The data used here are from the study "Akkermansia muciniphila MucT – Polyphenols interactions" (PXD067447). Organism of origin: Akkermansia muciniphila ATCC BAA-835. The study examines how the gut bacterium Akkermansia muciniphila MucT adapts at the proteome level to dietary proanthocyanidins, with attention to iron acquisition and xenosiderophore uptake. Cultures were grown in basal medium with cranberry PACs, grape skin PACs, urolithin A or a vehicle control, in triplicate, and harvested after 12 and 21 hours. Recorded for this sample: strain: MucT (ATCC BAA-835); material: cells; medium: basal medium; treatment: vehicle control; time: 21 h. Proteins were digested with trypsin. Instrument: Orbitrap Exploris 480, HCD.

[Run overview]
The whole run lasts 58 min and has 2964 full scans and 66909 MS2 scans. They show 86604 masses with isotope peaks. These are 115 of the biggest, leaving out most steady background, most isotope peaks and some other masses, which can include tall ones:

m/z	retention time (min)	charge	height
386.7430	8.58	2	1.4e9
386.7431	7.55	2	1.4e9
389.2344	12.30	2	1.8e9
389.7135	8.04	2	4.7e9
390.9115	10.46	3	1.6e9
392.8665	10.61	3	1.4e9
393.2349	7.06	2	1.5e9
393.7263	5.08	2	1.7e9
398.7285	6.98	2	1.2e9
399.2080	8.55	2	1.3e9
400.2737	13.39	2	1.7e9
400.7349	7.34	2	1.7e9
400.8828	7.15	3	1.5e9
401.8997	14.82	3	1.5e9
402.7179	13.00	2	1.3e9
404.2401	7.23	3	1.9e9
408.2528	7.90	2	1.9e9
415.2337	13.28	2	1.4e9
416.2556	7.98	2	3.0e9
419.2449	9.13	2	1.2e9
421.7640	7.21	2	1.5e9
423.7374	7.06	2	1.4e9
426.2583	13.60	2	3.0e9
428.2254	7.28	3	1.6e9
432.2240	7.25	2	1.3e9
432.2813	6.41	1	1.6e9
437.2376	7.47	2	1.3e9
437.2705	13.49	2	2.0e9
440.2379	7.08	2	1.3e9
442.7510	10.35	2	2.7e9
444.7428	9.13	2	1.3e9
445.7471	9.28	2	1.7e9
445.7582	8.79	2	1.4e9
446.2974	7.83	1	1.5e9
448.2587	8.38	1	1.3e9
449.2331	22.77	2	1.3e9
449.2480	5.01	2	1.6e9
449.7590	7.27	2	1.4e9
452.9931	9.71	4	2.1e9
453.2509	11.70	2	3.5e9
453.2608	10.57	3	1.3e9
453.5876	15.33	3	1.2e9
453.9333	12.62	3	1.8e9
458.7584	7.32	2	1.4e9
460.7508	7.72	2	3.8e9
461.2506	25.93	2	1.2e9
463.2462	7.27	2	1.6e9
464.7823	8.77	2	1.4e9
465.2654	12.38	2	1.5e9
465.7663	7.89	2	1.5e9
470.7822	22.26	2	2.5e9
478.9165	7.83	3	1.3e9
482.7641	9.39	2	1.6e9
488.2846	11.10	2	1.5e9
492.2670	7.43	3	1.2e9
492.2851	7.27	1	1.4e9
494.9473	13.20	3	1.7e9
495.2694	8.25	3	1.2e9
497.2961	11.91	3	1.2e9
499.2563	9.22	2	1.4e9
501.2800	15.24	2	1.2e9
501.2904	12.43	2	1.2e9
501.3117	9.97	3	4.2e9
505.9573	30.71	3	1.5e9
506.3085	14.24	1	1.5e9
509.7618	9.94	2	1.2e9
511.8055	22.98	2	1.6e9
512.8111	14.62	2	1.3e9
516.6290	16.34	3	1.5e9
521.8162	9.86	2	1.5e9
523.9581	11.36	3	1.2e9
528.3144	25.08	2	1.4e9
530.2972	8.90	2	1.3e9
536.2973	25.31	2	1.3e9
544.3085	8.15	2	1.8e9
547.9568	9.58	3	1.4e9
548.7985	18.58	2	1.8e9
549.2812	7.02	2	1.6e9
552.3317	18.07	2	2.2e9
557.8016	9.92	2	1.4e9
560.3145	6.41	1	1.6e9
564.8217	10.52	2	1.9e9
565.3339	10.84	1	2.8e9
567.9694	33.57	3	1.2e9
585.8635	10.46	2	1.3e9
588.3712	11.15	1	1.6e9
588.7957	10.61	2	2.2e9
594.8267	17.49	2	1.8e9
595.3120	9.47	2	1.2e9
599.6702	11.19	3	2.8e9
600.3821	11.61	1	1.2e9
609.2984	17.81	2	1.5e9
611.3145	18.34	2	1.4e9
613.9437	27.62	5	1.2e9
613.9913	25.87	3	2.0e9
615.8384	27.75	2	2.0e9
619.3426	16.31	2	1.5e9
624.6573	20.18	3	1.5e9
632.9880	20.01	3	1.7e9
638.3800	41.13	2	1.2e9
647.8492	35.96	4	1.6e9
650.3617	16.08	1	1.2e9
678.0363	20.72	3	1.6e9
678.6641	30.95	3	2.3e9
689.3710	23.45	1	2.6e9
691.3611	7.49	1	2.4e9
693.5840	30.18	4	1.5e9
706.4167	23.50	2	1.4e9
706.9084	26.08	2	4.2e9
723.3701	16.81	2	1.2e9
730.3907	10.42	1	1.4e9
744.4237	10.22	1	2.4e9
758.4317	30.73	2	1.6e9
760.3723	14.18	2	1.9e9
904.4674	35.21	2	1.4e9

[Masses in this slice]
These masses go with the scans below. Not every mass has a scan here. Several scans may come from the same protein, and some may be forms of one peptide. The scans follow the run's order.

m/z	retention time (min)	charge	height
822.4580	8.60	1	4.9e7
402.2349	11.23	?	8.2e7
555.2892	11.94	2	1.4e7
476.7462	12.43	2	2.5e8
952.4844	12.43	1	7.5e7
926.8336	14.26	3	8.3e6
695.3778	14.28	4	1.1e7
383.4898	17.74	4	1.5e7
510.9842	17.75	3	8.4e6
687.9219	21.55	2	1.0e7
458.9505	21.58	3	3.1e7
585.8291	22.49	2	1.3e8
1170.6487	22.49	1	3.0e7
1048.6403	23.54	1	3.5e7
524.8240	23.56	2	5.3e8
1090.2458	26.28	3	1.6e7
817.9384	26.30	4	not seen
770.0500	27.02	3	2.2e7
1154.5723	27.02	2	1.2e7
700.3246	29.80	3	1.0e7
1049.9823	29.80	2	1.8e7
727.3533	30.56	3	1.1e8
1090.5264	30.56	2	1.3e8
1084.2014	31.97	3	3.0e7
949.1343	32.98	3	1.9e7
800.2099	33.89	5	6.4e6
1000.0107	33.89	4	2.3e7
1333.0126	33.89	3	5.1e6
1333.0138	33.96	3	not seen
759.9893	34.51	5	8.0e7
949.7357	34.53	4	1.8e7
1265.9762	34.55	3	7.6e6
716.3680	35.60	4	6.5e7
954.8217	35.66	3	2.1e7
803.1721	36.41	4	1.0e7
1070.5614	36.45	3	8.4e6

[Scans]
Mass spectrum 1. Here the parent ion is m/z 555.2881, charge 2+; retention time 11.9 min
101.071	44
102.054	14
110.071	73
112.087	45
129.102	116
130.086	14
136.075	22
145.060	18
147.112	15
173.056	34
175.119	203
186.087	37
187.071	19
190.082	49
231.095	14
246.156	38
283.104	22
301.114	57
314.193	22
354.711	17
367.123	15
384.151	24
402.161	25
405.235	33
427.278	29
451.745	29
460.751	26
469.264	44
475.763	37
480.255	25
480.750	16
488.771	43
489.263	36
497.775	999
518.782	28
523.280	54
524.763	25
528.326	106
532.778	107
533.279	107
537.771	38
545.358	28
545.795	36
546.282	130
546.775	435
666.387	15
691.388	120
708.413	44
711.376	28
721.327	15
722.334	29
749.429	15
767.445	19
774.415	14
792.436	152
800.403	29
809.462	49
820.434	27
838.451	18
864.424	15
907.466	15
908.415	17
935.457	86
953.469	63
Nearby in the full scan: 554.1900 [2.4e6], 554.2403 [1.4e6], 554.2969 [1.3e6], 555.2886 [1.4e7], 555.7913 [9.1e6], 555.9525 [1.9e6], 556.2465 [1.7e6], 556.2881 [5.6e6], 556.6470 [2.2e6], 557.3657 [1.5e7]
Best match: N(+0.98)GQTYTIRR
Assignment confidence: near certain
Assigned peaks:
175.119 → y1
708.413 → y5
354.711 → y5^2
809.462 → y6
405.235 → y6^2
469.264 → y7^2
497.775 → y8^2
173.056 → b2
301.114 → b3
402.161 → b4
935.457 → b8
314.193 → y2-NH3
427.278 → y3-NH3
528.326 → y4-NH3
691.388 → y5-NH3
792.436 → y6-NH3
460.751 → y7-NH3^2
488.771 → y8-H2O^2
489.263 → y8-NH3^2
283.104 → b3-H2O
384.151 → b4-H2O
145.060 → a2
907.466 → a8
546.282 → prec-H2O^2
546.775 → prec-NH3^2
186.087 → internal-GQ
101.071 → immonium Q
112.087 → immonium R-NH3
136.075 → immonium Y

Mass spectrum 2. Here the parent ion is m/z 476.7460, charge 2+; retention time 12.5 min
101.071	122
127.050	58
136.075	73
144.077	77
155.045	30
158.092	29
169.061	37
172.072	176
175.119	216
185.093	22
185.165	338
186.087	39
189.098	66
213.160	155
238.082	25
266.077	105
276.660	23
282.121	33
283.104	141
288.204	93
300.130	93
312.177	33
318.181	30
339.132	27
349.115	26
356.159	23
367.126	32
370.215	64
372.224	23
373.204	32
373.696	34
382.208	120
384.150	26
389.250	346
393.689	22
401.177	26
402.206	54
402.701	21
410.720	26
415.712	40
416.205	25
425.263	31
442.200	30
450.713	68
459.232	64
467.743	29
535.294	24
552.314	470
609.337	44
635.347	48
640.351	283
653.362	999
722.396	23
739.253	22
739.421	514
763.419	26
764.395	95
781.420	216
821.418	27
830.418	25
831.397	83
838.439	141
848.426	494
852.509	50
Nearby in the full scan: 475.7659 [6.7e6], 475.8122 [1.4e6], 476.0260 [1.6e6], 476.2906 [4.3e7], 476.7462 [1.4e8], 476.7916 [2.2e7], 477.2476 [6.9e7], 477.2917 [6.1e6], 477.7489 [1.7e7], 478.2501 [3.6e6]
Best match: NGQTYTIR
Assignment confidence: near certain
Assigned peaks:
175.119 → y1
288.204 → y2
389.250 → y3
552.314 → y4
276.660 → y4^2
653.362 → y5
781.420 → y6
838.439 → y7
172.072 → b2
300.130 → b3
401.177 → b4
158.092 → y1-NH3
372.224 → y3-NH3
635.347 → y5-H2O
318.181 → y5-H2O^2
764.395 → y6-NH3
382.208 → y6-H2O^2
821.418 → y7-NH3
410.720 → y7-H2O^2
155.045 → b2-NH3
282.121 → b3-H2O
283.104 → b3-NH3
384.150 → b4-NH3
144.077 → a2
467.743 → prec-H2O^2
186.087 → internal-GQ
101.071 → immonium Q
136.075 → immonium Y
Looks chimeric with: VIVSQLHR (2+), giving b2 213.160, y2 312.177, y3 425.263, y5 640.351, y6 739.421, y7 852.509

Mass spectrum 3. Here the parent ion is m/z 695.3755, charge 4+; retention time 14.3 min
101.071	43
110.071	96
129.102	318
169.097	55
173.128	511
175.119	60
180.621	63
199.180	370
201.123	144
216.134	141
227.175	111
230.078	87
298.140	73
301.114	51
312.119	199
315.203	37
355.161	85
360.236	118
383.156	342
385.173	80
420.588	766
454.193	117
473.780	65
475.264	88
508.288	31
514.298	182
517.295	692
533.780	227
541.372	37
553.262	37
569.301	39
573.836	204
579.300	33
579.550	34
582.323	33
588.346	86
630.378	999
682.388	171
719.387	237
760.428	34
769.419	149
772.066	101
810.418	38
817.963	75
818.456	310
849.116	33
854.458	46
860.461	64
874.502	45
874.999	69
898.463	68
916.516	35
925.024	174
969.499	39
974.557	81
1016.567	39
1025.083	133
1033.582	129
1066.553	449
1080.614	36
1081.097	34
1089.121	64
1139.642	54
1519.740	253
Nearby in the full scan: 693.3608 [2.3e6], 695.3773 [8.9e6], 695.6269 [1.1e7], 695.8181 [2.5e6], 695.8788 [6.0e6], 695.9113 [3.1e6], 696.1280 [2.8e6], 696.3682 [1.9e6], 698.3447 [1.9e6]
Best match: TVDNATQTVTIANKTTGEQTTLSKKK
Assignment confidence: very likely
Assigned peaks:
817.963 → y15^2
874.502 → y16^2
925.024 → y17^2
974.557 → y18^2
1025.083 → y19^2
1089.121 → y20^2
1139.642 → y21^2
201.123 → b2
129.102 → y1-H2O
916.516 → y17-NH3^2
1016.567 → y19-NH3^2
1080.614 → y20-NH3^2
298.140 → b3-H2O
173.128 → a2
101.071 → immonium Q
874.999 → y16^2 isotope

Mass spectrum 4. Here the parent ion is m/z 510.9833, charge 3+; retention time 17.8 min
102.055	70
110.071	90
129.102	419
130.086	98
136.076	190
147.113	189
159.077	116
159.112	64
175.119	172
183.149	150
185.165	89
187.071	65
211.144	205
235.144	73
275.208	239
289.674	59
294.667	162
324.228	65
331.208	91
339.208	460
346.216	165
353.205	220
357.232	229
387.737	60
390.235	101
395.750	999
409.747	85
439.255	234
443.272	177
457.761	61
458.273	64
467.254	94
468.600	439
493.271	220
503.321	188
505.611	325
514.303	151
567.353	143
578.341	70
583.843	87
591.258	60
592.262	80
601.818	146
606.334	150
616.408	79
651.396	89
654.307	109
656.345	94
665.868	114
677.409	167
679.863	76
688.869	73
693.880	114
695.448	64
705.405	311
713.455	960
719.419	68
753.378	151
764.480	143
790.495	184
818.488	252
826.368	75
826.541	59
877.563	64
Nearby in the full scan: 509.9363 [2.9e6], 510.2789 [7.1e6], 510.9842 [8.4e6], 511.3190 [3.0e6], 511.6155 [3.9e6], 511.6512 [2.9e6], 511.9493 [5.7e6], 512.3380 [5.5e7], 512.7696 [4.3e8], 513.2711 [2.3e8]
Best match: RGTKYVIPIIDKK
Assignment confidence: near certain
Assigned peaks:
147.113 → y1
275.208 → y2
390.235 → y3
503.321 → y4
616.408 → y5
713.455 → y6
357.232 → y6^2
826.541 → y7
443.272 → b4
606.334 → b5
705.405 → b6
353.205 → b6^2
818.488 → b7
409.747 → b7^2
458.273 → b8^2
129.102 → y1-H2O
130.086 → y1-NH3
695.448 → y6-H2O
294.667 → b5-H2O^2
578.341 → a5
677.409 → a6
790.495 → a7
324.228 → internal-IPI
439.255 → internal-PIID
567.353 → internal-PIIDK
136.076 → immonium Y

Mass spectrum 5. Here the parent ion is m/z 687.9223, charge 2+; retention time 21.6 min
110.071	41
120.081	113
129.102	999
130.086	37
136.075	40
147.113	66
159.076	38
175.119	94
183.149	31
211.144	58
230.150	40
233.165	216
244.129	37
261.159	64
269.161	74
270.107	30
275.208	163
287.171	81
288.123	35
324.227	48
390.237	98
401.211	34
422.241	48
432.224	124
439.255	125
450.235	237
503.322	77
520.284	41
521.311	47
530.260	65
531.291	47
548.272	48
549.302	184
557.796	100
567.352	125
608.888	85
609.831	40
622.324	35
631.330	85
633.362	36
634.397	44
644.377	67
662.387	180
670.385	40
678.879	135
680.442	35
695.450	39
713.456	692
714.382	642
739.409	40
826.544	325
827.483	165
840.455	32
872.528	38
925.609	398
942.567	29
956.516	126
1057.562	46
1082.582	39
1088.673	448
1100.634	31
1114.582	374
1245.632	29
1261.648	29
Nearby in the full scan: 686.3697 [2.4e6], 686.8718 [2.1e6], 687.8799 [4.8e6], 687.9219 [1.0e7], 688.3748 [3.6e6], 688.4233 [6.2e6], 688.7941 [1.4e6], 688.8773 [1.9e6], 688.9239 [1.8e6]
Against scan 4, this peptide measures about 156.10 Da lighter. Shared peaks include scan 4's y1, y2, y3, y4, y6 and y7. Moved by the same mass: scan 4's b4 to 287.171 (b3 here), b5 to 450.235 (b4 here), b6 to 549.302 (b5 here), b7 to 662.387 (b6 here).
Best match: GTKYVIPIIDKK
Assignment confidence: near certain
Assigned peaks:
147.113 → y1
275.208 → y2
390.237 → y3
503.322 → y4
713.456 → y6
826.544 → y7
925.609 → y8
1088.673 → y9
608.888 → y10^2
159.076 → b2
287.171 → b3
450.235 → b4
549.302 → b5
662.387 → b6
872.528 → b8
1100.634 → b10
129.102 → y1-H2O
130.086 → y1-NH3
695.450 → y6-H2O
269.161 → b3-H2O
432.224 → b4-H2O
531.291 → b5-H2O
644.377 → b6-H2O
422.241 → a4
521.311 → a5
634.397 → a6
183.149 → internal-IP-CO
211.144 → internal-IP
230.150 → internal-TK
244.129 → internal-DK
324.227 → internal-IPI
439.255 → internal-PIID
567.352 → internal-PIIDK
136.075 → immonium Y

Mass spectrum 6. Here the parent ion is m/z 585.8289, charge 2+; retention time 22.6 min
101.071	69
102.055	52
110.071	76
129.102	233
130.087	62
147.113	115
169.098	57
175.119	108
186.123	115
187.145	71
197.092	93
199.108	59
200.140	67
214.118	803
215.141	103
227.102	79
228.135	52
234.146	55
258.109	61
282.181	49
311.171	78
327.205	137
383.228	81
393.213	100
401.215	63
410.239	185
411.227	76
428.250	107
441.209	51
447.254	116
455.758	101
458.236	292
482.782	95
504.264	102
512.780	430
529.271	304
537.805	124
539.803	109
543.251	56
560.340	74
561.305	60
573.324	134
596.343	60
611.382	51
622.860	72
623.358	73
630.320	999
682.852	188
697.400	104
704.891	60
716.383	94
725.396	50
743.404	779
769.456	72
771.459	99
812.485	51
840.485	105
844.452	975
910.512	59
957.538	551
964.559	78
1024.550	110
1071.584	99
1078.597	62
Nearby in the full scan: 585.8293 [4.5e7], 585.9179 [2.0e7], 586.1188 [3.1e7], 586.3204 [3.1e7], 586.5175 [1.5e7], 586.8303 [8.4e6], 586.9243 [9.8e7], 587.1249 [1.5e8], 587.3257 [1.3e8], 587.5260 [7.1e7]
Best match: VNLTITAGPER
Assignment confidence: near certain
Assigned peaks:
175.119 → y1
401.215 → y3
458.236 → y4
529.271 → y5
630.320 → y6
743.404 → y7
844.452 → y8
957.538 → y9
1071.584 → y10
214.118 → b2
327.205 → b3
428.250 → b4
441.209 → y4-NH3
725.396 → y7-H2O
197.092 → b2-NH3
410.239 → b4-H2O
411.227 → b4-NH3
186.123 → a2
187.145 → internal-LT-CO
199.108 → internal-PE-CO
215.141 → internal-LT
227.102 → internal-PE
228.135 → internal-NL
102.055 → immonium E
Looks chimeric with: KAVRPTEQNPEGGIQEINGPIHISNVK (5+), giving y1 147.113, b2 200.140, y4 447.254, y5 560.340, y6 697.400, b8 910.512, y9 964.559, b9 1024.550, y10 1078.597

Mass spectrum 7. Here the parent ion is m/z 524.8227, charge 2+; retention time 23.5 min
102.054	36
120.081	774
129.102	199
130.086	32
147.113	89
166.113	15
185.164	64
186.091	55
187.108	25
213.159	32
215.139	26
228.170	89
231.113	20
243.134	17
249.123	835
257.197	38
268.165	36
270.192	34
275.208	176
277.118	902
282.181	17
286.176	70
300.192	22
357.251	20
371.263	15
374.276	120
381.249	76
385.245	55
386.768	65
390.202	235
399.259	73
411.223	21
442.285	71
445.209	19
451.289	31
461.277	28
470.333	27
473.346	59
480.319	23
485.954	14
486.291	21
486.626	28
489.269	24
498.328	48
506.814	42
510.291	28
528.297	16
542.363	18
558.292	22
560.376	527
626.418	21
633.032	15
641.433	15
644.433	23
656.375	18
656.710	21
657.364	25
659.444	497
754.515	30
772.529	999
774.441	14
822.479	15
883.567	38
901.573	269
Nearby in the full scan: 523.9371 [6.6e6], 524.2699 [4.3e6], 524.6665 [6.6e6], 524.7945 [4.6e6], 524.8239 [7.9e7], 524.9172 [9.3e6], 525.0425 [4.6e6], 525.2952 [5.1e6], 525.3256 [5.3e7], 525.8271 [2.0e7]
Best match: FELVSVVKK
Assignment confidence: near certain
Assigned peaks:
147.113 → y1
275.208 → y2
374.276 → y3
473.346 → y4
560.376 → y5
659.444 → y6
772.529 → y7
386.768 → y7^2
901.573 → y8
451.289 → y8^2
277.118 → b2
390.202 → b3
489.269 → b4
774.441 → b7
129.102 → y1-H2O
130.086 → y1-NH3
257.197 → y2-H2O
357.251 → y3-NH3
542.363 → y5-H2O
641.433 → y6-H2O
754.515 → y7-H2O
883.567 → y8-H2O
442.285 → y8-H2O^2
558.292 → b5-H2O
657.364 → b6-H2O
249.123 → a2
461.277 → a4
185.164 → internal-LV-CO
187.108 → internal-VS
213.159 → internal-LV
215.139 → internal-EL-CO
228.170 → internal-VK
243.134 → internal-EL
268.165 → internal-VSV-H2O
282.181 → internal-LVS-H2O
286.176 → internal-VSV
300.192 → internal-LVS
385.245 → internal-VSVV
399.259 → internal-LVSV
102.054 → immonium E
120.081 → immonium F

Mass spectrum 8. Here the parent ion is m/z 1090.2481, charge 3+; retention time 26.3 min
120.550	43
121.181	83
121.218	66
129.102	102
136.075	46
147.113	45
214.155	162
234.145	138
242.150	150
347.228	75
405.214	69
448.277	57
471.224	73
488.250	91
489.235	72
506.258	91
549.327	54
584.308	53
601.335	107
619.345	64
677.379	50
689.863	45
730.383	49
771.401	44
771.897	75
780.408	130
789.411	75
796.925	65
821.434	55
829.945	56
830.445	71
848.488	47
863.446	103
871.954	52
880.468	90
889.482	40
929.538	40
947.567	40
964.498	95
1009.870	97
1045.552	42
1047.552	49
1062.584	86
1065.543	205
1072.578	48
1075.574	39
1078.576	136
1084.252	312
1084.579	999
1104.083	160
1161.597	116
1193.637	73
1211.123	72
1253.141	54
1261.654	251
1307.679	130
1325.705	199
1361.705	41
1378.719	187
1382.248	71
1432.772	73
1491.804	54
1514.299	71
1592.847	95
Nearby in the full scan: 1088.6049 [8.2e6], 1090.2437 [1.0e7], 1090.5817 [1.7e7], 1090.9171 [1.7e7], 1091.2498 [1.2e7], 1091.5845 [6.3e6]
Best match: QIYTLKTVDNATQTVTIANKTTGEQTTLSK
Assignment confidence: near certain
Assigned peaks:
147.113 → y1
234.145 → y2
347.228 → y3
448.277 → y4
549.327 → y5
677.379 → y6
863.446 → y8
964.498 → y9
1065.543 → y10
1193.637 → y11
1307.679 → y12
1378.719 → y13
689.863 → y13^2
1491.804 → y14
1592.847 → y15
796.925 → y15^2
1104.083 → y21^2
1161.597 → y22^2
1211.123 → y23^2
1261.654 → y24^2
1325.705 → y25^2
1382.248 → y26^2
1432.772 → y27^2
1514.299 → y28^2
1009.870 → y28^3
242.150 → b2
405.214 → b3
506.258 → b4
619.345 → b5
848.488 → b7
947.567 → b8
1062.584 → b9
789.411 → b14^2
889.482 → b16^2
129.102 → y1-H2O
1361.705 → y13-NH3
1253.141 → y24-NH3^2
488.250 → b4-H2O
489.235 → b4-NH3
601.335 → b5-H2O
929.538 → b8-H2O
1045.552 → b9-NH3
730.383 → b13-NH3^2
780.408 → b14-H2O^2
829.945 → b15-H2O^2
880.468 → b16-H2O^2
214.155 → a2
1084.252 → prec-H2O^3
1084.579 → prec-NH3^3
136.075 → immonium Y
830.445 → b15-H2O^2 isotope

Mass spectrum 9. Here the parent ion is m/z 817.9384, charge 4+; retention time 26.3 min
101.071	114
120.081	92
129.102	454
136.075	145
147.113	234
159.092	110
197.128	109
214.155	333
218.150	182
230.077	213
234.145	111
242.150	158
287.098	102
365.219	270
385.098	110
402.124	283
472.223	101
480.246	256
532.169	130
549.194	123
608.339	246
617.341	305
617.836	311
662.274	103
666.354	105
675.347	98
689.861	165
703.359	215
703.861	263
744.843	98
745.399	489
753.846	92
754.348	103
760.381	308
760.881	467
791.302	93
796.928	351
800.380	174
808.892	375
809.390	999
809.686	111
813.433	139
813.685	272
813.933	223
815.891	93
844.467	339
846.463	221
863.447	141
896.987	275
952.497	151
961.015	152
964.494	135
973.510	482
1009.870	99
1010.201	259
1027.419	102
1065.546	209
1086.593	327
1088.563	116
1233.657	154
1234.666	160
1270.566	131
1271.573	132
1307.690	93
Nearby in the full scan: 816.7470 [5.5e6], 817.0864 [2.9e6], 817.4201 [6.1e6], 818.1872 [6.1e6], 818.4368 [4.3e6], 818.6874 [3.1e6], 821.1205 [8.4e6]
The same neutral mass as scan 8, in a different charge state and at about the same time. Shared peaks include scan 8's y2, y8, y9, y10, y12, y13^2, y15^2 and y28^3.
Best match: QIYTLKTVDNATQTVTIANKTTGEQTTLSK
Assignment confidence: very likely
Assigned peaks:
147.113 → y1
234.145 → y2
863.447 → y8
964.494 → y9
1065.546 → y10
1307.690 → y12
689.861 → y13^2
796.928 → y15^2
846.463 → y16^2
896.987 → y17^2
961.015 → y18^2
1009.870 → y28^3
242.150 → b2
129.102 → y1-H2O
952.497 → y18-NH3^2
365.219 → b6-H2O^2
101.071 → a1
214.155 → a2
813.433 → prec-H2O^4
813.685 → prec-NH3^4
136.075 → immonium Y
813.933 → prec-NH3^4 isotope
1010.201 → y28^3 isotope

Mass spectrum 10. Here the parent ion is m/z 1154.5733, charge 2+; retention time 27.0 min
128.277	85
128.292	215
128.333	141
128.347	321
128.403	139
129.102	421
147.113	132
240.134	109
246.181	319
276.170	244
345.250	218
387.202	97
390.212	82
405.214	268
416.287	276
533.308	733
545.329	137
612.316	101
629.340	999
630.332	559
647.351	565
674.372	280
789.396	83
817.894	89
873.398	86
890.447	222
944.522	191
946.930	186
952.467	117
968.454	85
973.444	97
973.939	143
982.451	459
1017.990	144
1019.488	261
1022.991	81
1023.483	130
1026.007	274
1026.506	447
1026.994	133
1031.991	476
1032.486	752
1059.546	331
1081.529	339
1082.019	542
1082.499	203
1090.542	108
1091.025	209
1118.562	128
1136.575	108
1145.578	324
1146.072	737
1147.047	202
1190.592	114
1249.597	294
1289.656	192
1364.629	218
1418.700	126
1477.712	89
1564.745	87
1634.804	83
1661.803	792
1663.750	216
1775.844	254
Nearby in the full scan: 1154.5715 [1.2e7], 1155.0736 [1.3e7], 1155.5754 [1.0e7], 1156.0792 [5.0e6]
Best match: KEFKNPSLDMVETDEEAVVK
Assignment confidence: near certain
Assigned peaks:
147.113 → y1
246.181 → y2
345.250 → y3
416.287 → y4
545.329 → y5
674.372 → y6
789.396 → y7
890.447 → y8
1019.488 → y9
1118.562 → y10
1249.597 → y11
1364.629 → y12
1477.712 → y13
1564.745 → y14
1661.803 → y15
1775.844 → y16
952.467 → y17^2
1026.007 → y18^2
405.214 → b3
533.308 → b4
647.351 → b5
944.522 → b8
1059.546 → b9
1190.592 → b10
1289.656 → b11
1418.700 → b12
817.894 → b14^2
946.930 → b16^2
982.451 → b17^2
1031.991 → b18^2
1081.529 → b19^2
129.102 → y1-H2O
1082.019 → y19-NH3^2
240.134 → b2-H2O
387.202 → b3-H2O
629.340 → b5-H2O
630.332 → b5-NH3
873.398 → b15-H2O^2
973.444 → b17-H2O^2
973.939 → b17-NH3^2
1022.991 → b18-H2O^2
1023.483 → b18-NH3^2
1145.578 → prec-H2O^2
1146.072 → prec-NH3^2
276.170 → internal-FK
390.212 → internal-FKN
1026.506 → y18^2 isotope
1032.486 → b18^2 isotope

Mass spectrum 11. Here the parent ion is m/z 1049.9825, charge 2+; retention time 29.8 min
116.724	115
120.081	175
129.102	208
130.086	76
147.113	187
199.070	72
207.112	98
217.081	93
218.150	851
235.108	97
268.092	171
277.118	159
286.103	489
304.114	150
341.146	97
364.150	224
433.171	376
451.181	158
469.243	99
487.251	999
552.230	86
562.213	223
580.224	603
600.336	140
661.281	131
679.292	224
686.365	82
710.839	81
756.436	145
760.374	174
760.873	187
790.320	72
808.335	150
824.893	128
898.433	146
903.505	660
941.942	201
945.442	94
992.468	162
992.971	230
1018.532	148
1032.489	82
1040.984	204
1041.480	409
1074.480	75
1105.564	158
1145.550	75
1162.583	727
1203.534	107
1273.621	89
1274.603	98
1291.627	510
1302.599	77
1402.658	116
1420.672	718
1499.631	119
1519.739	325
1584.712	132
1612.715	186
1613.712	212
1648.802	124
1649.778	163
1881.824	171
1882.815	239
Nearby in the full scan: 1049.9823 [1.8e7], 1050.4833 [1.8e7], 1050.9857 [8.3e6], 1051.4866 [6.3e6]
Best match: DTSFEVEEGSDFRIPGDAK
Assignment confidence: near certain
Assigned peaks:
147.113 → y1
218.150 → y2
487.251 → y5
600.336 → y6
756.436 → y7
903.505 → y8
1018.532 → y9
1105.564 → y10
1162.583 → y11
1291.627 → y12
1420.672 → y13
710.839 → y13^2
1519.739 → y14
760.374 → y14^2
824.893 → y15^2
898.433 → y16^2
941.942 → y17^2
992.468 → y18^2
217.081 → b2
304.114 → b3
451.181 → b4
580.224 → b5
679.292 → b6
808.335 → b7
1499.631 → b13
1612.715 → b14
1881.824 → b17
129.102 → y1-H2O
130.086 → y1-NH3
469.243 → y5-H2O
1145.550 → y11-NH3
1273.621 → y12-H2O
1274.603 → y12-NH3
1402.658 → y13-H2O
199.070 → b2-H2O
286.103 → b3-H2O
433.171 → b4-H2O
562.213 → b5-H2O
661.281 → b6-H2O
790.320 → b7-H2O
552.230 → a5
1584.712 → a14
1040.984 → prec-H2O^2
207.112 → internal-SF-CO
235.108 → internal-SF
277.118 → internal-FE
341.146 → internal-PGDA
364.150 → internal-SFE
120.081 → immonium F
760.873 → y14^2 isotope
992.971 → y18^2 isotope
1041.480 → prec-H2O^2 isotope
1613.712 → b14 isotope
1882.815 → b17 isotope

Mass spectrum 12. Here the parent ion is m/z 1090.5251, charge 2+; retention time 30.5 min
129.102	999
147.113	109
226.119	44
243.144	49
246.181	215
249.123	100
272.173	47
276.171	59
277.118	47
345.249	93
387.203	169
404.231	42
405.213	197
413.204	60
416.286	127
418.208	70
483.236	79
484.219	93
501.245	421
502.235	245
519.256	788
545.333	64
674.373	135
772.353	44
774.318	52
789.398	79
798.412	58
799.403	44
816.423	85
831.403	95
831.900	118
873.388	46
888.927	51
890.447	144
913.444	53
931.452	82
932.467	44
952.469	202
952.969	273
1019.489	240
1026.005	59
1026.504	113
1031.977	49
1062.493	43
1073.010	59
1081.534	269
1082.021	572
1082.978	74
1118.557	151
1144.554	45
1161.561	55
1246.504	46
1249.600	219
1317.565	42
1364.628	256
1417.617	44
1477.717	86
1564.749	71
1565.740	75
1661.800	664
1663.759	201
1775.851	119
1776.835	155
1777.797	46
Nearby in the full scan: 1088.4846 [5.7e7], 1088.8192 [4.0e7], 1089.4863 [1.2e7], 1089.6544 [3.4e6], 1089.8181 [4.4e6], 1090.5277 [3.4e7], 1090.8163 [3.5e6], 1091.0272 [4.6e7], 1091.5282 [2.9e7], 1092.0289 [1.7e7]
Relative to scan 10, this peptide measures about 128.10 Da lighter. Recurring here: that scan's y11, y12, y13, y14, y15, y16, y17^2 and y18^2. Shifted by that mass: that scan's b3 to 277.118 (b2 here), b4 to 405.213 (b3 here), b5 to 519.256 (b4 here), b8 to 816.423 (b7 here), b9 to 931.452 (b8 here).
Best match: EFKNPSLDMVETDEEAVVK
Assignment confidence: near certain
Assigned peaks:
147.113 → y1
246.181 → y2
345.249 → y3
416.286 → y4
545.333 → y5
674.373 → y6
789.398 → y7
890.447 → y8
1019.489 → y9
1118.557 → y10
1249.600 → y11
1364.628 → y12
1477.717 → y13
1564.749 → y14
1661.800 → y15
831.403 → y15^2
1775.851 → y16
952.469 → y17^2
1026.005 → y18^2
277.118 → b2
405.213 → b3
519.256 → b4
816.423 → b7
931.452 → b8
1062.493 → b9
1161.561 → b10
129.102 → y1-H2O
387.203 → b3-H2O
501.245 → b4-H2O
502.235 → b4-NH3
798.412 → b7-H2O
799.403 → b7-NH3
913.444 → b8-H2O
249.123 → a2
1082.021 → prec-NH3^2
243.144 → internal-KN
276.171 → internal-FK
413.204 → internal-PSLD
831.900 → y15^2 isotope
952.969 → y17^2 isotope
1026.504 → y18^2 isotope
1565.740 → y14 isotope

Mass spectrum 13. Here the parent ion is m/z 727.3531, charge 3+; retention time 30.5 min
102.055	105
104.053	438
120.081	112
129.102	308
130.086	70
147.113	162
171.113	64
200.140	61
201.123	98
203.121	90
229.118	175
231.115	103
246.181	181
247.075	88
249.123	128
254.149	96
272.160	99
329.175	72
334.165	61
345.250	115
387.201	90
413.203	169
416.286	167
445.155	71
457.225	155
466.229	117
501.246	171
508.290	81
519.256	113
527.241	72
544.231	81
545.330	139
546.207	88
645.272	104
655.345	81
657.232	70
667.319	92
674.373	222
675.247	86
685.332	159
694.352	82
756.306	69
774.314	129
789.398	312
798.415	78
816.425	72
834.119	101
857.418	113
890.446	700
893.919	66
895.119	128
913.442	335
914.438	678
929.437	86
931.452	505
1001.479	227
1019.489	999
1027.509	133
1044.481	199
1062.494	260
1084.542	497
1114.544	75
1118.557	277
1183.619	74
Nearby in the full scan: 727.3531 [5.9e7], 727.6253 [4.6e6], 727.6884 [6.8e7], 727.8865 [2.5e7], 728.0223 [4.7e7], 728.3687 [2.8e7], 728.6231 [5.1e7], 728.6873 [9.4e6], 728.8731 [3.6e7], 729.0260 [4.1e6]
The same neutral mass as scan 12, at another charge and at about the same time. Recurring here: scan 12's y3, y4, y5, y6, y7, y8, y9 and y10.
Best match: EFKNPSLDMVETDEEAVVK
Assignment confidence: near certain
Assigned peaks:
147.113 → y1
246.181 → y2
345.250 → y3
416.286 → y4
545.330 → y5
674.373 → y6
789.398 → y7
890.446 → y8
1019.489 → y9
1118.557 → y10
519.256 → b4
816.425 → b7
931.452 → b8
466.229 → b8^2
1062.494 → b9
129.102 → y1-H2O
130.086 → y1-NH3
329.175 → y6-NH3^2
1001.479 → y9-H2O
387.201 → b3-H2O
501.246 → b4-H2O
685.332 → b6-H2O
798.415 → b7-H2O
913.442 → b8-H2O
457.225 → b8-H2O^2
1044.481 → b9-H2O
102.055 → a1
249.123 → a2
171.113 → internal-AV
201.123 → internal-SL
203.121 → internal-MV-CO
229.118 → internal-LD
231.115 → internal-MV
247.075 → internal-DM
413.203 → internal-PSLD
445.155 → internal-DEEA
104.053 → immonium M
120.081 → immonium F

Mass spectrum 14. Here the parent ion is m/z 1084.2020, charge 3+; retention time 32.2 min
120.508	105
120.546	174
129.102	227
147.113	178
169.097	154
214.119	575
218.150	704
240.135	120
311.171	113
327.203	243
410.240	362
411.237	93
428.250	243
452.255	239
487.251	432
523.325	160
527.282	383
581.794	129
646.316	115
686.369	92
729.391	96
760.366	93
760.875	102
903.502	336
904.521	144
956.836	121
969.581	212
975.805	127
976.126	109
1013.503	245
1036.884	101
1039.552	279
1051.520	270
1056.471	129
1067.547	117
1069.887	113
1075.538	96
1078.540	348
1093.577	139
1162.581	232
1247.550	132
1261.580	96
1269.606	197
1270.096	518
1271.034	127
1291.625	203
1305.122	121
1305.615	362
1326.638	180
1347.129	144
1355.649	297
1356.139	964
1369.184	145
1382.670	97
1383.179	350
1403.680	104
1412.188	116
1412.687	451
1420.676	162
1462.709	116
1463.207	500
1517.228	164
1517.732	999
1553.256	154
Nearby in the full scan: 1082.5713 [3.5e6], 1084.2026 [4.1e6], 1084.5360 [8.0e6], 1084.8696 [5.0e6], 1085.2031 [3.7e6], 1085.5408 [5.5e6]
Compared with scan 11, the neutral mass is about 1151.63 Da heavier. The peaks in common include scan 11's y1, y2, y5, y8, y11, y12, y13 and y14^2.
Best match: VNLTITAGPERDTSFEVEEGSDFRIPGDAK
Assignment confidence: very likely
Assigned peaks:
147.113 → y1
218.150 → y2
487.251 → y5
903.502 → y8
452.255 → y8^2
1162.581 → y11
581.794 → y11^2
1291.625 → y12
646.316 → y12^2
1420.676 → y13
760.366 → y14^2
1269.606 → y23^2
1305.122 → y24^2
1355.649 → y25^2
1412.188 → y26^2
1462.709 → y27^2
214.119 → b2
327.203 → b3
428.250 → b4
1382.670 → b25^2
1517.228 → b28^2
129.102 → y1-H2O
1347.129 → y25-NH3^2
1403.680 → y26-NH3^2
410.240 → b4-H2O
523.325 → b5-H2O
1078.540 → prec-NH3^3
1305.615 → y24^2 isotope

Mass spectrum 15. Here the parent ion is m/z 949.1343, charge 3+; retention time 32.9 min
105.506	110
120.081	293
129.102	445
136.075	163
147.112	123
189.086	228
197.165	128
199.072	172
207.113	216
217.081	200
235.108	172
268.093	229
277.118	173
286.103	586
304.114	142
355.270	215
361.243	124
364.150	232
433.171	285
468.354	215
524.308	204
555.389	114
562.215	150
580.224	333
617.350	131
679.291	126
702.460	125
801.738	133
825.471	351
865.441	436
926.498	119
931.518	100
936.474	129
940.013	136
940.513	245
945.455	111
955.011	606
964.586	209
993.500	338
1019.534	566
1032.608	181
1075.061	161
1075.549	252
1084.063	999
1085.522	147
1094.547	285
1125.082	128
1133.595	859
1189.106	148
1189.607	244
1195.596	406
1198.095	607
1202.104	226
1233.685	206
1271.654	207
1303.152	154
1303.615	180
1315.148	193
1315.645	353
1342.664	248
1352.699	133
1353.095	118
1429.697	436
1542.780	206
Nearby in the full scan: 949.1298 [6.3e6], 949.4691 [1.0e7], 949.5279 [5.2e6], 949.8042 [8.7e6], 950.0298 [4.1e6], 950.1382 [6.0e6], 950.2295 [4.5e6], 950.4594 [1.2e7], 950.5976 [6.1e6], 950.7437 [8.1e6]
Compared with scan 11, the neutral mass is about 746.43 Da heavier. Shared peaks include that scan's b2, b3, b5, b6 and y1. Shifted by that mass, divided by the ion's charge: scan 11's y2 to 964.586 (y8 here), y5 to 1233.685 (y11 here), y13^2 to 1084.063 (y19^2 here), y14^2 to 1133.595 (y20^2 here), y15^2 to 1198.095 (y21^2 here).
Best match: DTSFEVEEGSDFRIPGDAKQIYTLK
Assignment confidence: near certain
Assigned peaks:
147.112 → y1
361.243 → y3
524.308 → y4
964.586 → y8
1233.685 → y11
617.350 → y11^2
825.471 → y14^2
926.498 → y16^2
955.011 → y17^2
1019.534 → y18^2
1084.063 → y19^2
1133.595 → y20^2
1198.095 → y21^2
1271.654 → y22^2
1315.148 → y23^2
217.081 → b2
304.114 → b3
580.224 → b5
679.291 → b6
129.102 → y1-H2O
1075.061 → y19-H2O^2
1075.549 → y19-NH3^2
1125.082 → y20-NH3^2
1189.106 → y21-H2O^2
1189.607 → y21-NH3^2
199.072 → b2-H2O
286.103 → b3-H2O
433.171 → b4-H2O
562.215 → b5-H2O
189.086 → a2
207.113 → internal-SF-CO
235.108 → internal-SF
277.118 → internal-FE
364.150 → internal-SFE
120.081 → immonium F
136.075 → immonium Y
1315.645 → y23^2 isotope
Looks chimeric with: KLILSFTTGAPETLYSR (2+), giving b3 355.270, b4 468.354, b5 555.389, y7 865.441, y8 936.474, y9 993.500, b10 1032.608, y10 1094.547, y11 1195.596, y12 1342.664, y13 1429.697, y14 1542.780

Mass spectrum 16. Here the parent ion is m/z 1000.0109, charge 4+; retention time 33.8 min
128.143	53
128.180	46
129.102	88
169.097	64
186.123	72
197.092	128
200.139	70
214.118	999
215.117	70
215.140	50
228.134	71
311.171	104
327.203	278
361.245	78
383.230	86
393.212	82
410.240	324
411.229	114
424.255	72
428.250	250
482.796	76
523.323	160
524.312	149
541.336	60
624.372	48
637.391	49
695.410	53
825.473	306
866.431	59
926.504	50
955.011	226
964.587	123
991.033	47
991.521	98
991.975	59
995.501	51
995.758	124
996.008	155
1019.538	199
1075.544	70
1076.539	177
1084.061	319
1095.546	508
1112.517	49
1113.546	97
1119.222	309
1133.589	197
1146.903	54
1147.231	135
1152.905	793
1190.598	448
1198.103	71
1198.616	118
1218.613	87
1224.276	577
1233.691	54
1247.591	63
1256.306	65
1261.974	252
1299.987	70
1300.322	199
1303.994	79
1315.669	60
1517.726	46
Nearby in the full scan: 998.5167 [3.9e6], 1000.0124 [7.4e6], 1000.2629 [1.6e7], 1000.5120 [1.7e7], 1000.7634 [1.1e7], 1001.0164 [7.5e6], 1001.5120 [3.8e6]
Compared with scan 14, the neutral mass is about 746.43 Da heavier. The peaks in common include scan 14's b2, b3 and b4. Moved by the same mass, divided by the ion's charge: that scan's y2 to 964.587 (y8 here), y5 to 1233.691 (y11 here), y8^2 to 825.473 (y14^2 here), y11^2 to 955.011 (y17^2 here), y12^2 to 1019.538 (y18^2 here).
Best match: VNLTITAGPERDTSFEVEEGSDFRIPGDAKQIYTLK
Assignment confidence: near certain
Assigned peaks:
361.245 → y3
524.312 → y4
637.391 → y5
383.230 → y6^2
964.587 → y8
482.796 → y8^2
1233.691 → y11
825.473 → y14^2
926.504 → y16^2
955.011 → y17^2
1019.538 → y18^2
1084.061 → y19^2
1133.589 → y20^2
1198.103 → y21^2
1076.539 → y28^3
1095.546 → y29^3
1119.222 → y30^3
1152.905 → y31^3
1190.598 → y32^3
1224.276 → y33^3
1261.974 → y34^3
1299.987 → y35^3
214.118 → b2
327.203 → b3
428.250 → b4
541.336 → b5
866.431 → b16^2
129.102 → y1-H2O
1075.544 → y19-NH3^2
197.092 → b2-NH3
410.240 → b4-H2O
411.229 → b4-NH3
523.323 → b5-H2O
624.372 → b6-H2O
695.410 → b7-H2O
186.123 → a2
995.501 → prec-H2O^4
995.758 → prec-NH3^4
200.139 → internal-AK
215.140 → internal-LT
228.134 → internal-NL
996.008 → prec-NH3^4 isotope
1300.322 → y35^3 isotope

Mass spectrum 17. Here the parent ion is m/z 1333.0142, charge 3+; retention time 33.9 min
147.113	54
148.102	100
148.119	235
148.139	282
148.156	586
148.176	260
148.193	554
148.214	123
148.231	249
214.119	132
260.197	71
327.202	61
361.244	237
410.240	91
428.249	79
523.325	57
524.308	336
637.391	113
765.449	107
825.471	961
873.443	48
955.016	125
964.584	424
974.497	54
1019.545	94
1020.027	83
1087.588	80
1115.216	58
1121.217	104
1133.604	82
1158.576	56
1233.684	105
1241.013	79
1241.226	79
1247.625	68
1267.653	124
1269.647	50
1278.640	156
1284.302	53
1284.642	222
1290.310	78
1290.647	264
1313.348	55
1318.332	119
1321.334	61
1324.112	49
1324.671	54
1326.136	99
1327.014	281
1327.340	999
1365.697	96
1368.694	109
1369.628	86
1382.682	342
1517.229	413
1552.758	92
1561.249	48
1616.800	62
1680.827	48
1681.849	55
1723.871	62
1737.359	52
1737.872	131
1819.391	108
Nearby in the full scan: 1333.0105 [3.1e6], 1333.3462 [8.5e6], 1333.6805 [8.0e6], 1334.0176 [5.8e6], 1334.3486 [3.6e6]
The same neutral mass as scan 16, at another charge and at about the same time. The peaks in common include scan 16's y4, y5, y8, y11, y14^2, y17^2, y18^2 and y20^2.
Best match: VNLTITAGPERDTSFEVEEGSDFRIPGDAKQIYTLK
Assignment confidence: near certain
Assigned peaks:
147.113 → y1
260.197 → y2
361.244 → y3
524.308 → y4
637.391 → y5
765.449 → y6
964.584 → y8
1233.684 → y11
825.471 → y14^2
955.016 → y17^2
1019.545 → y18^2
1133.604 → y20^2
1365.697 → y24^2
214.119 → b2
327.202 → b3
428.249 → b4
1267.653 → b12
1368.694 → b13
1326.136 → b24^2
1382.682 → b25^2
1517.229 → b28^2
1552.758 → b29^2
1616.800 → b30^2
1680.827 → b31^2
1737.359 → b32^2
410.240 → b4-H2O
523.325 → b5-H2O
1327.014 → prec-H2O^3
1327.340 → prec-NH3^3
1737.872 → b32^2 isotope

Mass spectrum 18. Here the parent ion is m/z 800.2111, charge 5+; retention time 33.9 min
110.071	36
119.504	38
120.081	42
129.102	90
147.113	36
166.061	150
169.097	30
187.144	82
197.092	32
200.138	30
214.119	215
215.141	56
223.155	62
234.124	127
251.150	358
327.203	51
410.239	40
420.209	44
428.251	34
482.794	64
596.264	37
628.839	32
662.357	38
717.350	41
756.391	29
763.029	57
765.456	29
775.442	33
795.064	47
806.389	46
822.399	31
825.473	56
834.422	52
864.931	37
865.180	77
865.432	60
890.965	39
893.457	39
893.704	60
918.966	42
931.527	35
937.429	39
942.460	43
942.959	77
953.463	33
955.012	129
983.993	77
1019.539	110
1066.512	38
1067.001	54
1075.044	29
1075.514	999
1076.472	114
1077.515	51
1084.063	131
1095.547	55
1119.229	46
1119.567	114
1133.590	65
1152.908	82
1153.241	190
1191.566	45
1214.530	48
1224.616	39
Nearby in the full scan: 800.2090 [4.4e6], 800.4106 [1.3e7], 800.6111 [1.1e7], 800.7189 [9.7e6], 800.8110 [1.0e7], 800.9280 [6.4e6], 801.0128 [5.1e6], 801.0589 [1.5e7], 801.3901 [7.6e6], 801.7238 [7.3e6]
The same neutral mass as scan 17, at another charge and at about the same time. Recurring here: scan 17's b3, b4, y1, y6, y14^2, y17^2, y18^2 and y20^2.
Best match: VNLTITAGPERDTSFEVEEGSDFRIPGDAKQIYTLK
Assignment confidence: very likely
Assigned peaks:
147.113 → y1
765.456 → y6
482.794 → y8^2
825.473 → y14^2
955.012 → y17^2
1019.539 → y18^2
1084.063 → y19^2
1133.590 → y20^2
1095.547 → y29^3
1119.229 → y30^3
1152.908 → y31^3
214.119 → b2
327.203 → b3
428.251 → b4
129.102 → y1-H2O
1075.044 → y19-H2O^2
197.092 → b2-NH3
410.239 → b4-H2O
120.081 → immonium F
1119.567 → y30^3 isotope
1153.241 → y31^3 isotope
Looks chimeric with: IHPFYDALTKNYMSLADGSEK (3+), giving b2 251.150, y4 420.209, y8 806.389, y9 937.429, y11 1214.530

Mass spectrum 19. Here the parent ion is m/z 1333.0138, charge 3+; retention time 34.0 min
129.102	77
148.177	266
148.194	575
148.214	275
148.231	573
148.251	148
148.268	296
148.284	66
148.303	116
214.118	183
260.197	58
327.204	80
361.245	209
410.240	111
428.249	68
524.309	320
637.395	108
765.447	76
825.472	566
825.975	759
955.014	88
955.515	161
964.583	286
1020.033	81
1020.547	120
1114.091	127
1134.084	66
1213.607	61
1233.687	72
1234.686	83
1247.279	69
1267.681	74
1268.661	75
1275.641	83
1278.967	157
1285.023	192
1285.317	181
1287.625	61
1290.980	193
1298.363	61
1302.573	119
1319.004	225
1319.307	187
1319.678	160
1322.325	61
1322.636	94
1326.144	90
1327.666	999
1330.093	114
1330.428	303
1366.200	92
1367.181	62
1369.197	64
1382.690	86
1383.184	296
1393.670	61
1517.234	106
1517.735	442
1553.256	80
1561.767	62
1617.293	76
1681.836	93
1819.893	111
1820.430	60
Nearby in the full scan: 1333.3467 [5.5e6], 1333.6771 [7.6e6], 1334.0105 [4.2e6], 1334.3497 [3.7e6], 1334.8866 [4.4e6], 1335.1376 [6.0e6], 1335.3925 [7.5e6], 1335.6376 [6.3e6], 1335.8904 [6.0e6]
Same neutral mass as scan 18, in a different charge state and at about the same time. Shared peaks include scan 18's b2, b3, b4, y6, y14^2 and y17^2.
Best match: VNLTITAGPERDTSFEVEEGSDFRIPGDAKQIYTLK
Assignment confidence: very likely
Assigned peaks:
260.197 → y2
361.245 → y3
524.309 → y4
637.395 → y5
765.447 → y6
964.583 → y8
1233.687 → y11
825.472 → y14^2
955.014 → y17^2
214.118 → b2
327.204 → b3
428.249 → b4
1267.681 → b12
1326.144 → b24^2
1382.690 → b25^2
1517.234 → b28^2
129.102 → y1-H2O
410.240 → b4-H2O
825.975 → y14^2 isotope
955.515 → y17^2 isotope
1234.686 → y11 isotope

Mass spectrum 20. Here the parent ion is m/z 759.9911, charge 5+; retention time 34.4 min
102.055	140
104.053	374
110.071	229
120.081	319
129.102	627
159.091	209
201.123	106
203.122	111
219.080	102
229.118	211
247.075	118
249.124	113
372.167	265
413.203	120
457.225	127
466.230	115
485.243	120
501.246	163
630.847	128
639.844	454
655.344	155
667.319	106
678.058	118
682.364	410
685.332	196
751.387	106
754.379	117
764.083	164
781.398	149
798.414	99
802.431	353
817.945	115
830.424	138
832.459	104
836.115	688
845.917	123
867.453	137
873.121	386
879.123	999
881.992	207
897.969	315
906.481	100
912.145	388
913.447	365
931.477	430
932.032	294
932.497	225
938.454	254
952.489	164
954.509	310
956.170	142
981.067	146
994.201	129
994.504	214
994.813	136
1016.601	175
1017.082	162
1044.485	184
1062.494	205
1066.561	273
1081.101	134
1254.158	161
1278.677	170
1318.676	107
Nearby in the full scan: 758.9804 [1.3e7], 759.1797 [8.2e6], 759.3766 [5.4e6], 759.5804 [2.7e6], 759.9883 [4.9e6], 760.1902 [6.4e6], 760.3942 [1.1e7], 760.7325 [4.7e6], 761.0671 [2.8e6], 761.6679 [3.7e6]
Best match: EFKNPSLDMVETDEEAVVKDLKPTKNGQTYTIR
Assignment confidence: very likely
Assigned peaks:
952.489 → y8
1278.677 → y11
639.844 → y11^2
817.945 → y14^2
881.992 → y15^2
981.067 → y17^2
1016.601 → y18^2
678.058 → y18^3
1081.101 → y19^2
764.083 → y20^3
802.431 → y21^3
836.115 → y22^3
879.123 → y23^3
912.145 → y24^3
466.230 → b8^2
1062.494 → b9
630.847 → y11-H2O^2
501.246 → b4-H2O
685.332 → b6-H2O
798.414 → b7-H2O
913.447 → b8-H2O
457.225 → b8-H2O^2
1044.485 → b9-H2O
102.055 → a1
249.124 → a2
201.123 → internal-SL
219.080 → internal-DM-CO
229.118 → internal-LD
247.075 → internal-DM
413.203 → internal-PSLD
104.053 → immonium M
120.081 → immonium F

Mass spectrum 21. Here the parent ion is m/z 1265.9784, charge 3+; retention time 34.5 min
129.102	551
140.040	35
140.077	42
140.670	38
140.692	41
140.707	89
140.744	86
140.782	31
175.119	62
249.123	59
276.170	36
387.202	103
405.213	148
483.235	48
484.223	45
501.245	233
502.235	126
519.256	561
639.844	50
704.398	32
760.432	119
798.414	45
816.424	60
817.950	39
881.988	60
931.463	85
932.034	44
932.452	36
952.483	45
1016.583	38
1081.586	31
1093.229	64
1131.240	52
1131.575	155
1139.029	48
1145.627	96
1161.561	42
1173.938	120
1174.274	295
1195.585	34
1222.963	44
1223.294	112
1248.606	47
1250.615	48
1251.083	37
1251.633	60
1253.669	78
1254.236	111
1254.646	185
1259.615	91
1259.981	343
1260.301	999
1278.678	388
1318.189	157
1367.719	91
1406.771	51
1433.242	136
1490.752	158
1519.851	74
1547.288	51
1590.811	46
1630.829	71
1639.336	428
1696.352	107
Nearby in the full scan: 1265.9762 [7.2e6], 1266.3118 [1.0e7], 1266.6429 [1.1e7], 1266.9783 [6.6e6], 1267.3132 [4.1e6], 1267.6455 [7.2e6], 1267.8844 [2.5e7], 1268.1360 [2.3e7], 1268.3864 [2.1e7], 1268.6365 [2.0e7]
Same neutral mass as scan 20, in a different charge state and at about the same time. Recurring here: scan 20's y8, y11, y11^2, y14^2, y15^2 and y18^2.
Best match: EFKNPSLDMVETDEEAVVKDLKPTKNGQTYTIR
Assignment confidence: near certain
Assigned peaks:
175.119 → y1
952.483 → y8
1278.678 → y11
639.844 → y11^2
1406.771 → y12
1519.851 → y13
760.432 → y13^2
817.950 → y14^2
881.988 → y15^2
1016.583 → y18^2
1145.627 → y20^2
1253.669 → y22^2
1318.189 → y23^2
1367.719 → y24^2
1433.242 → y25^2
1490.752 → y26^2
1547.288 → y27^2
1590.811 → y28^2
1639.336 → y29^2
1696.352 → y30^2
1131.240 → y30^3
1173.938 → y31^3
1222.963 → y32^3
405.213 → b3
519.256 → b4
816.424 → b7
931.463 → b8
1161.561 → b10
1139.029 → b20^2
1195.585 → b21^2
1259.615 → b22^2
1630.829 → y29-NH3^2
387.202 → b3-H2O
501.245 → b4-H2O
502.235 → b4-NH3
798.414 → b7-H2O
1250.615 → b22-H2O^2
249.123 → a2
1259.981 → prec-H2O^3
1260.301 → prec-NH3^3
276.170 → internal-FK
1131.575 → y30^3 isotope
1174.274 → y31^3 isotope
1223.294 → y32^3 isotope

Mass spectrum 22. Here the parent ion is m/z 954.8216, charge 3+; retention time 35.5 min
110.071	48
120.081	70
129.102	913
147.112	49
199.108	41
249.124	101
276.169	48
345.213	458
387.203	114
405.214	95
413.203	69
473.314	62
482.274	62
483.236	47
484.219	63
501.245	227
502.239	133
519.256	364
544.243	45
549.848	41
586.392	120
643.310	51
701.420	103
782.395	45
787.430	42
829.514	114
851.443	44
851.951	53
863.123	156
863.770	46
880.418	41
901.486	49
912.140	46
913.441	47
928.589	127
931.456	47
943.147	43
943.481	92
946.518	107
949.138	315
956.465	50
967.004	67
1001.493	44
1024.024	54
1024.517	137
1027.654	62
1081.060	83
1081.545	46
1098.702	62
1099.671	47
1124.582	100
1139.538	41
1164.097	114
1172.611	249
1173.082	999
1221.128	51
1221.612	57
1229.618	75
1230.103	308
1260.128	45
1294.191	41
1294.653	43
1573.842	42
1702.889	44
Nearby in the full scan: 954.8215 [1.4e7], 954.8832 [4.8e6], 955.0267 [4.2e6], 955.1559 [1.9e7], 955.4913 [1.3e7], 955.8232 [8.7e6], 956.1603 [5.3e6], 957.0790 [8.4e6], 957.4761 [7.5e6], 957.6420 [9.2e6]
Against scan 13, this peptide measures about 682.41 Da heavier. Shared peaks include scan 13's b4, b8 and y1. Shifted by that mass: scan 13's y2 to 928.589 (y8 here), y3 to 1027.654 (y9 here), y4 to 1098.702 (y10 here).
Best match: EFKNPSLDMVETDEEAVVKDLKPTK
Assignment confidence: near certain
Assigned peaks:
147.112 → y1
345.213 → y3
473.314 → y4
586.392 → y5
701.420 → y6
829.514 → y7
928.589 → y8
1027.654 → y9
1098.702 → y10
549.848 → y10^2
851.443 → y15^2
1024.024 → y18^2
1172.611 → y21^2
1229.618 → y22^2
405.214 → b3
519.256 → b4
931.456 → b8
129.102 → y1-H2O
1164.097 → y21-NH3^2
1221.128 → y22-NH3^2
387.203 → b3-H2O
501.245 → b4-H2O
913.441 → b8-H2O
249.124 → a2
949.138 → prec-NH3^3
199.108 → internal-PT
276.169 → internal-FK
413.203 → internal-PSLD
544.243 → internal-PSLDM
643.310 → internal-PSLDMV
120.081 → immonium F
851.951 → y15^2 isotope

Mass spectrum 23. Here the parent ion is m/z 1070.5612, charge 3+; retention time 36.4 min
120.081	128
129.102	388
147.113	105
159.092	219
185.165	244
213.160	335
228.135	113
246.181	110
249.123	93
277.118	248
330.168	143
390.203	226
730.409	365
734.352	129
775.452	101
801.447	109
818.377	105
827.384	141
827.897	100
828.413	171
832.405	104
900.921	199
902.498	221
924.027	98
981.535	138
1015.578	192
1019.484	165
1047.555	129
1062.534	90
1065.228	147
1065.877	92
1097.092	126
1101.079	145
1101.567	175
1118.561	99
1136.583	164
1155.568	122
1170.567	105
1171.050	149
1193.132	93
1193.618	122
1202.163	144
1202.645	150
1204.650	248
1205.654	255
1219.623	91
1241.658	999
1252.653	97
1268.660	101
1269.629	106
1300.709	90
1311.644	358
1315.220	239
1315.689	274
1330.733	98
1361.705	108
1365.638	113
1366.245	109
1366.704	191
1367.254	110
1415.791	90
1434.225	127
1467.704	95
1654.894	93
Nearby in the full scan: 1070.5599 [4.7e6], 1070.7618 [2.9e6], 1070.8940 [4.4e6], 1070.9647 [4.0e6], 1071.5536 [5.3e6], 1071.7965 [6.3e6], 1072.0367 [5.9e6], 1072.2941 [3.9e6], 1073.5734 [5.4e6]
Relative to scan 10, this peptide measures about 901.53 Da heavier. Recurring here: scan 10's y1, y2, y9 and y10. Moved by the same mass, divided by the ion's charge: that scan's b14^2 to 1268.660 (b22^2 here).
Best match: FELVSVVKKEFKNPSLDMVETDEEAVVK
Assignment confidence: very likely
Assigned peaks:
147.113 → y1
246.181 → y2
1019.484 → y9
1118.561 → y10
277.118 → b2
390.203 → b3
1268.660 → b22^2
129.102 → y1-H2O
249.123 → a2
120.081 → immonium F

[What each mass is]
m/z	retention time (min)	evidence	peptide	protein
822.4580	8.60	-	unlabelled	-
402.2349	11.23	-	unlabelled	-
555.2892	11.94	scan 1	N(+0.98)GQTYTIRR	Uncharacterized protein (B2UR40)
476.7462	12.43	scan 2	NGQTYTIR	Uncharacterized protein (B2UR40)
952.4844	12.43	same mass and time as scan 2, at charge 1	NGQTYTIR	Uncharacterized protein (B2UR40)
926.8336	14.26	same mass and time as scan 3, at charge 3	TVDNATQTVTIANKTTGEQTTLSKKK	Uncharacterized protein (B2UR40)
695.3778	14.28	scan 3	TVDNATQTVTIANKTTGEQTTLSKKK	Uncharacterized protein (B2UR40)
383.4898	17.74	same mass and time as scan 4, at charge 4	RGTKYVIPIIDKK	Uncharacterized protein (B2UR40)
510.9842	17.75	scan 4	RGTKYVIPIIDKK	Uncharacterized protein (B2UR40)
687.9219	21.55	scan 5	GTKYVIPIIDKK	Uncharacterized protein (B2UR40)
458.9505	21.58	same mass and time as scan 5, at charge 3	GTKYVIPIIDKK	Uncharacterized protein (B2UR40)
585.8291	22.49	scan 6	VNLTITAGPER	Uncharacterized protein (B2UR40)
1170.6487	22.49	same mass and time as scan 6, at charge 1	VNLTITAGPER	Uncharacterized protein (B2UR40)
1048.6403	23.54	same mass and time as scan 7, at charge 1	FELVSVVKK	Uncharacterized protein (B2UR40)
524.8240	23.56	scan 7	FELVSVVKK	Uncharacterized protein (B2UR40)
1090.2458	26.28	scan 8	QIYTLKTVDNATQTVTIANKTTGEQTTLSK	Uncharacterized protein (B2UR40)
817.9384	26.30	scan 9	QIYTLKTVDNATQTVTIANKTTGEQTTLSK	Uncharacterized protein (B2UR40)
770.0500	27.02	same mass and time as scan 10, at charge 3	KEFKNPSLDMVETDEEAVVK	Uncharacterized protein (B2UR40)
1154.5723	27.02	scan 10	KEFKNPSLDMVETDEEAVVK	Uncharacterized protein (B2UR40)
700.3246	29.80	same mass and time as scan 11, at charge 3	DTSFEVEEGSDFRIPGDAK	Uncharacterized protein (B2UR40)
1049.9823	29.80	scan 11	DTSFEVEEGSDFRIPGDAK	Uncharacterized protein (B2UR40)
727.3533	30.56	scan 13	EFKNPSLDMVETDEEAVVK	Uncharacterized protein (B2UR40)
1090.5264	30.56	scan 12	EFKNPSLDMVETDEEAVVK	Uncharacterized protein (B2UR40)
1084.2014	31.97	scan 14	VNLTITAGPERDTSFEVEEGSDFRIPGDAK	Uncharacterized protein (B2UR40)
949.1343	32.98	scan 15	DTSFEVEEGSDFRIPGDAKQIYTLK	Uncharacterized protein (B2UR40)
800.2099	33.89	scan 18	VNLTITAGPERDTSFEVEEGSDFRIPGDAKQIYTLK	Uncharacterized protein (B2UR40)
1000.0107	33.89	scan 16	VNLTITAGPERDTSFEVEEGSDFRIPGDAKQIYTLK	Uncharacterized protein (B2UR40)
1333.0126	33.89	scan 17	VNLTITAGPERDTSFEVEEGSDFRIPGDAKQIYTLK	Uncharacterized protein (B2UR40)
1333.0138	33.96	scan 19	VNLTITAGPERDTSFEVEEGSDFRIPGDAKQIYTLK	Uncharacterized protein (B2UR40)
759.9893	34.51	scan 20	EFKNPSLDMVETDEEAVVKDLKPTKNGQTYTIR	Uncharacterized protein (B2UR40)
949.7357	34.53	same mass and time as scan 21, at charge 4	EFKNPSLDMVETDEEAVVKDLKPTKNGQTYTIR	Uncharacterized protein (B2UR40)
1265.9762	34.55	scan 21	EFKNPSLDMVETDEEAVVKDLKPTKNGQTYTIR	Uncharacterized protein (B2UR40)
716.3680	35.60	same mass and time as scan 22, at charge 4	EFKNPSLDMVETDEEAVVKDLKPTK	Uncharacterized protein (B2UR40)
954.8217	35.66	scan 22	EFKNPSLDMVETDEEAVVKDLKPTK	Uncharacterized protein (B2UR40)
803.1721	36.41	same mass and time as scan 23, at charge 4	FELVSVVKKEFKNPSLDMVETDEEAVVK	Uncharacterized protein (B2UR40)
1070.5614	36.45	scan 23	FELVSVVKKEFKNPSLDMVETDEEAVVK	Uncharacterized protein (B2UR40)

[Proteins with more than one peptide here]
- Scans 1, 2, 3, 4, 5, 6, 7, 8, 9, 10, 11, 12, 13, 14, 15, 16, 17, 18, 19, 20, 21, 22 and 23: 17 peptides of Uncharacterized protein (Amuc_1099, B2UR40). These scans cover residues 221-337 of its 337 residues.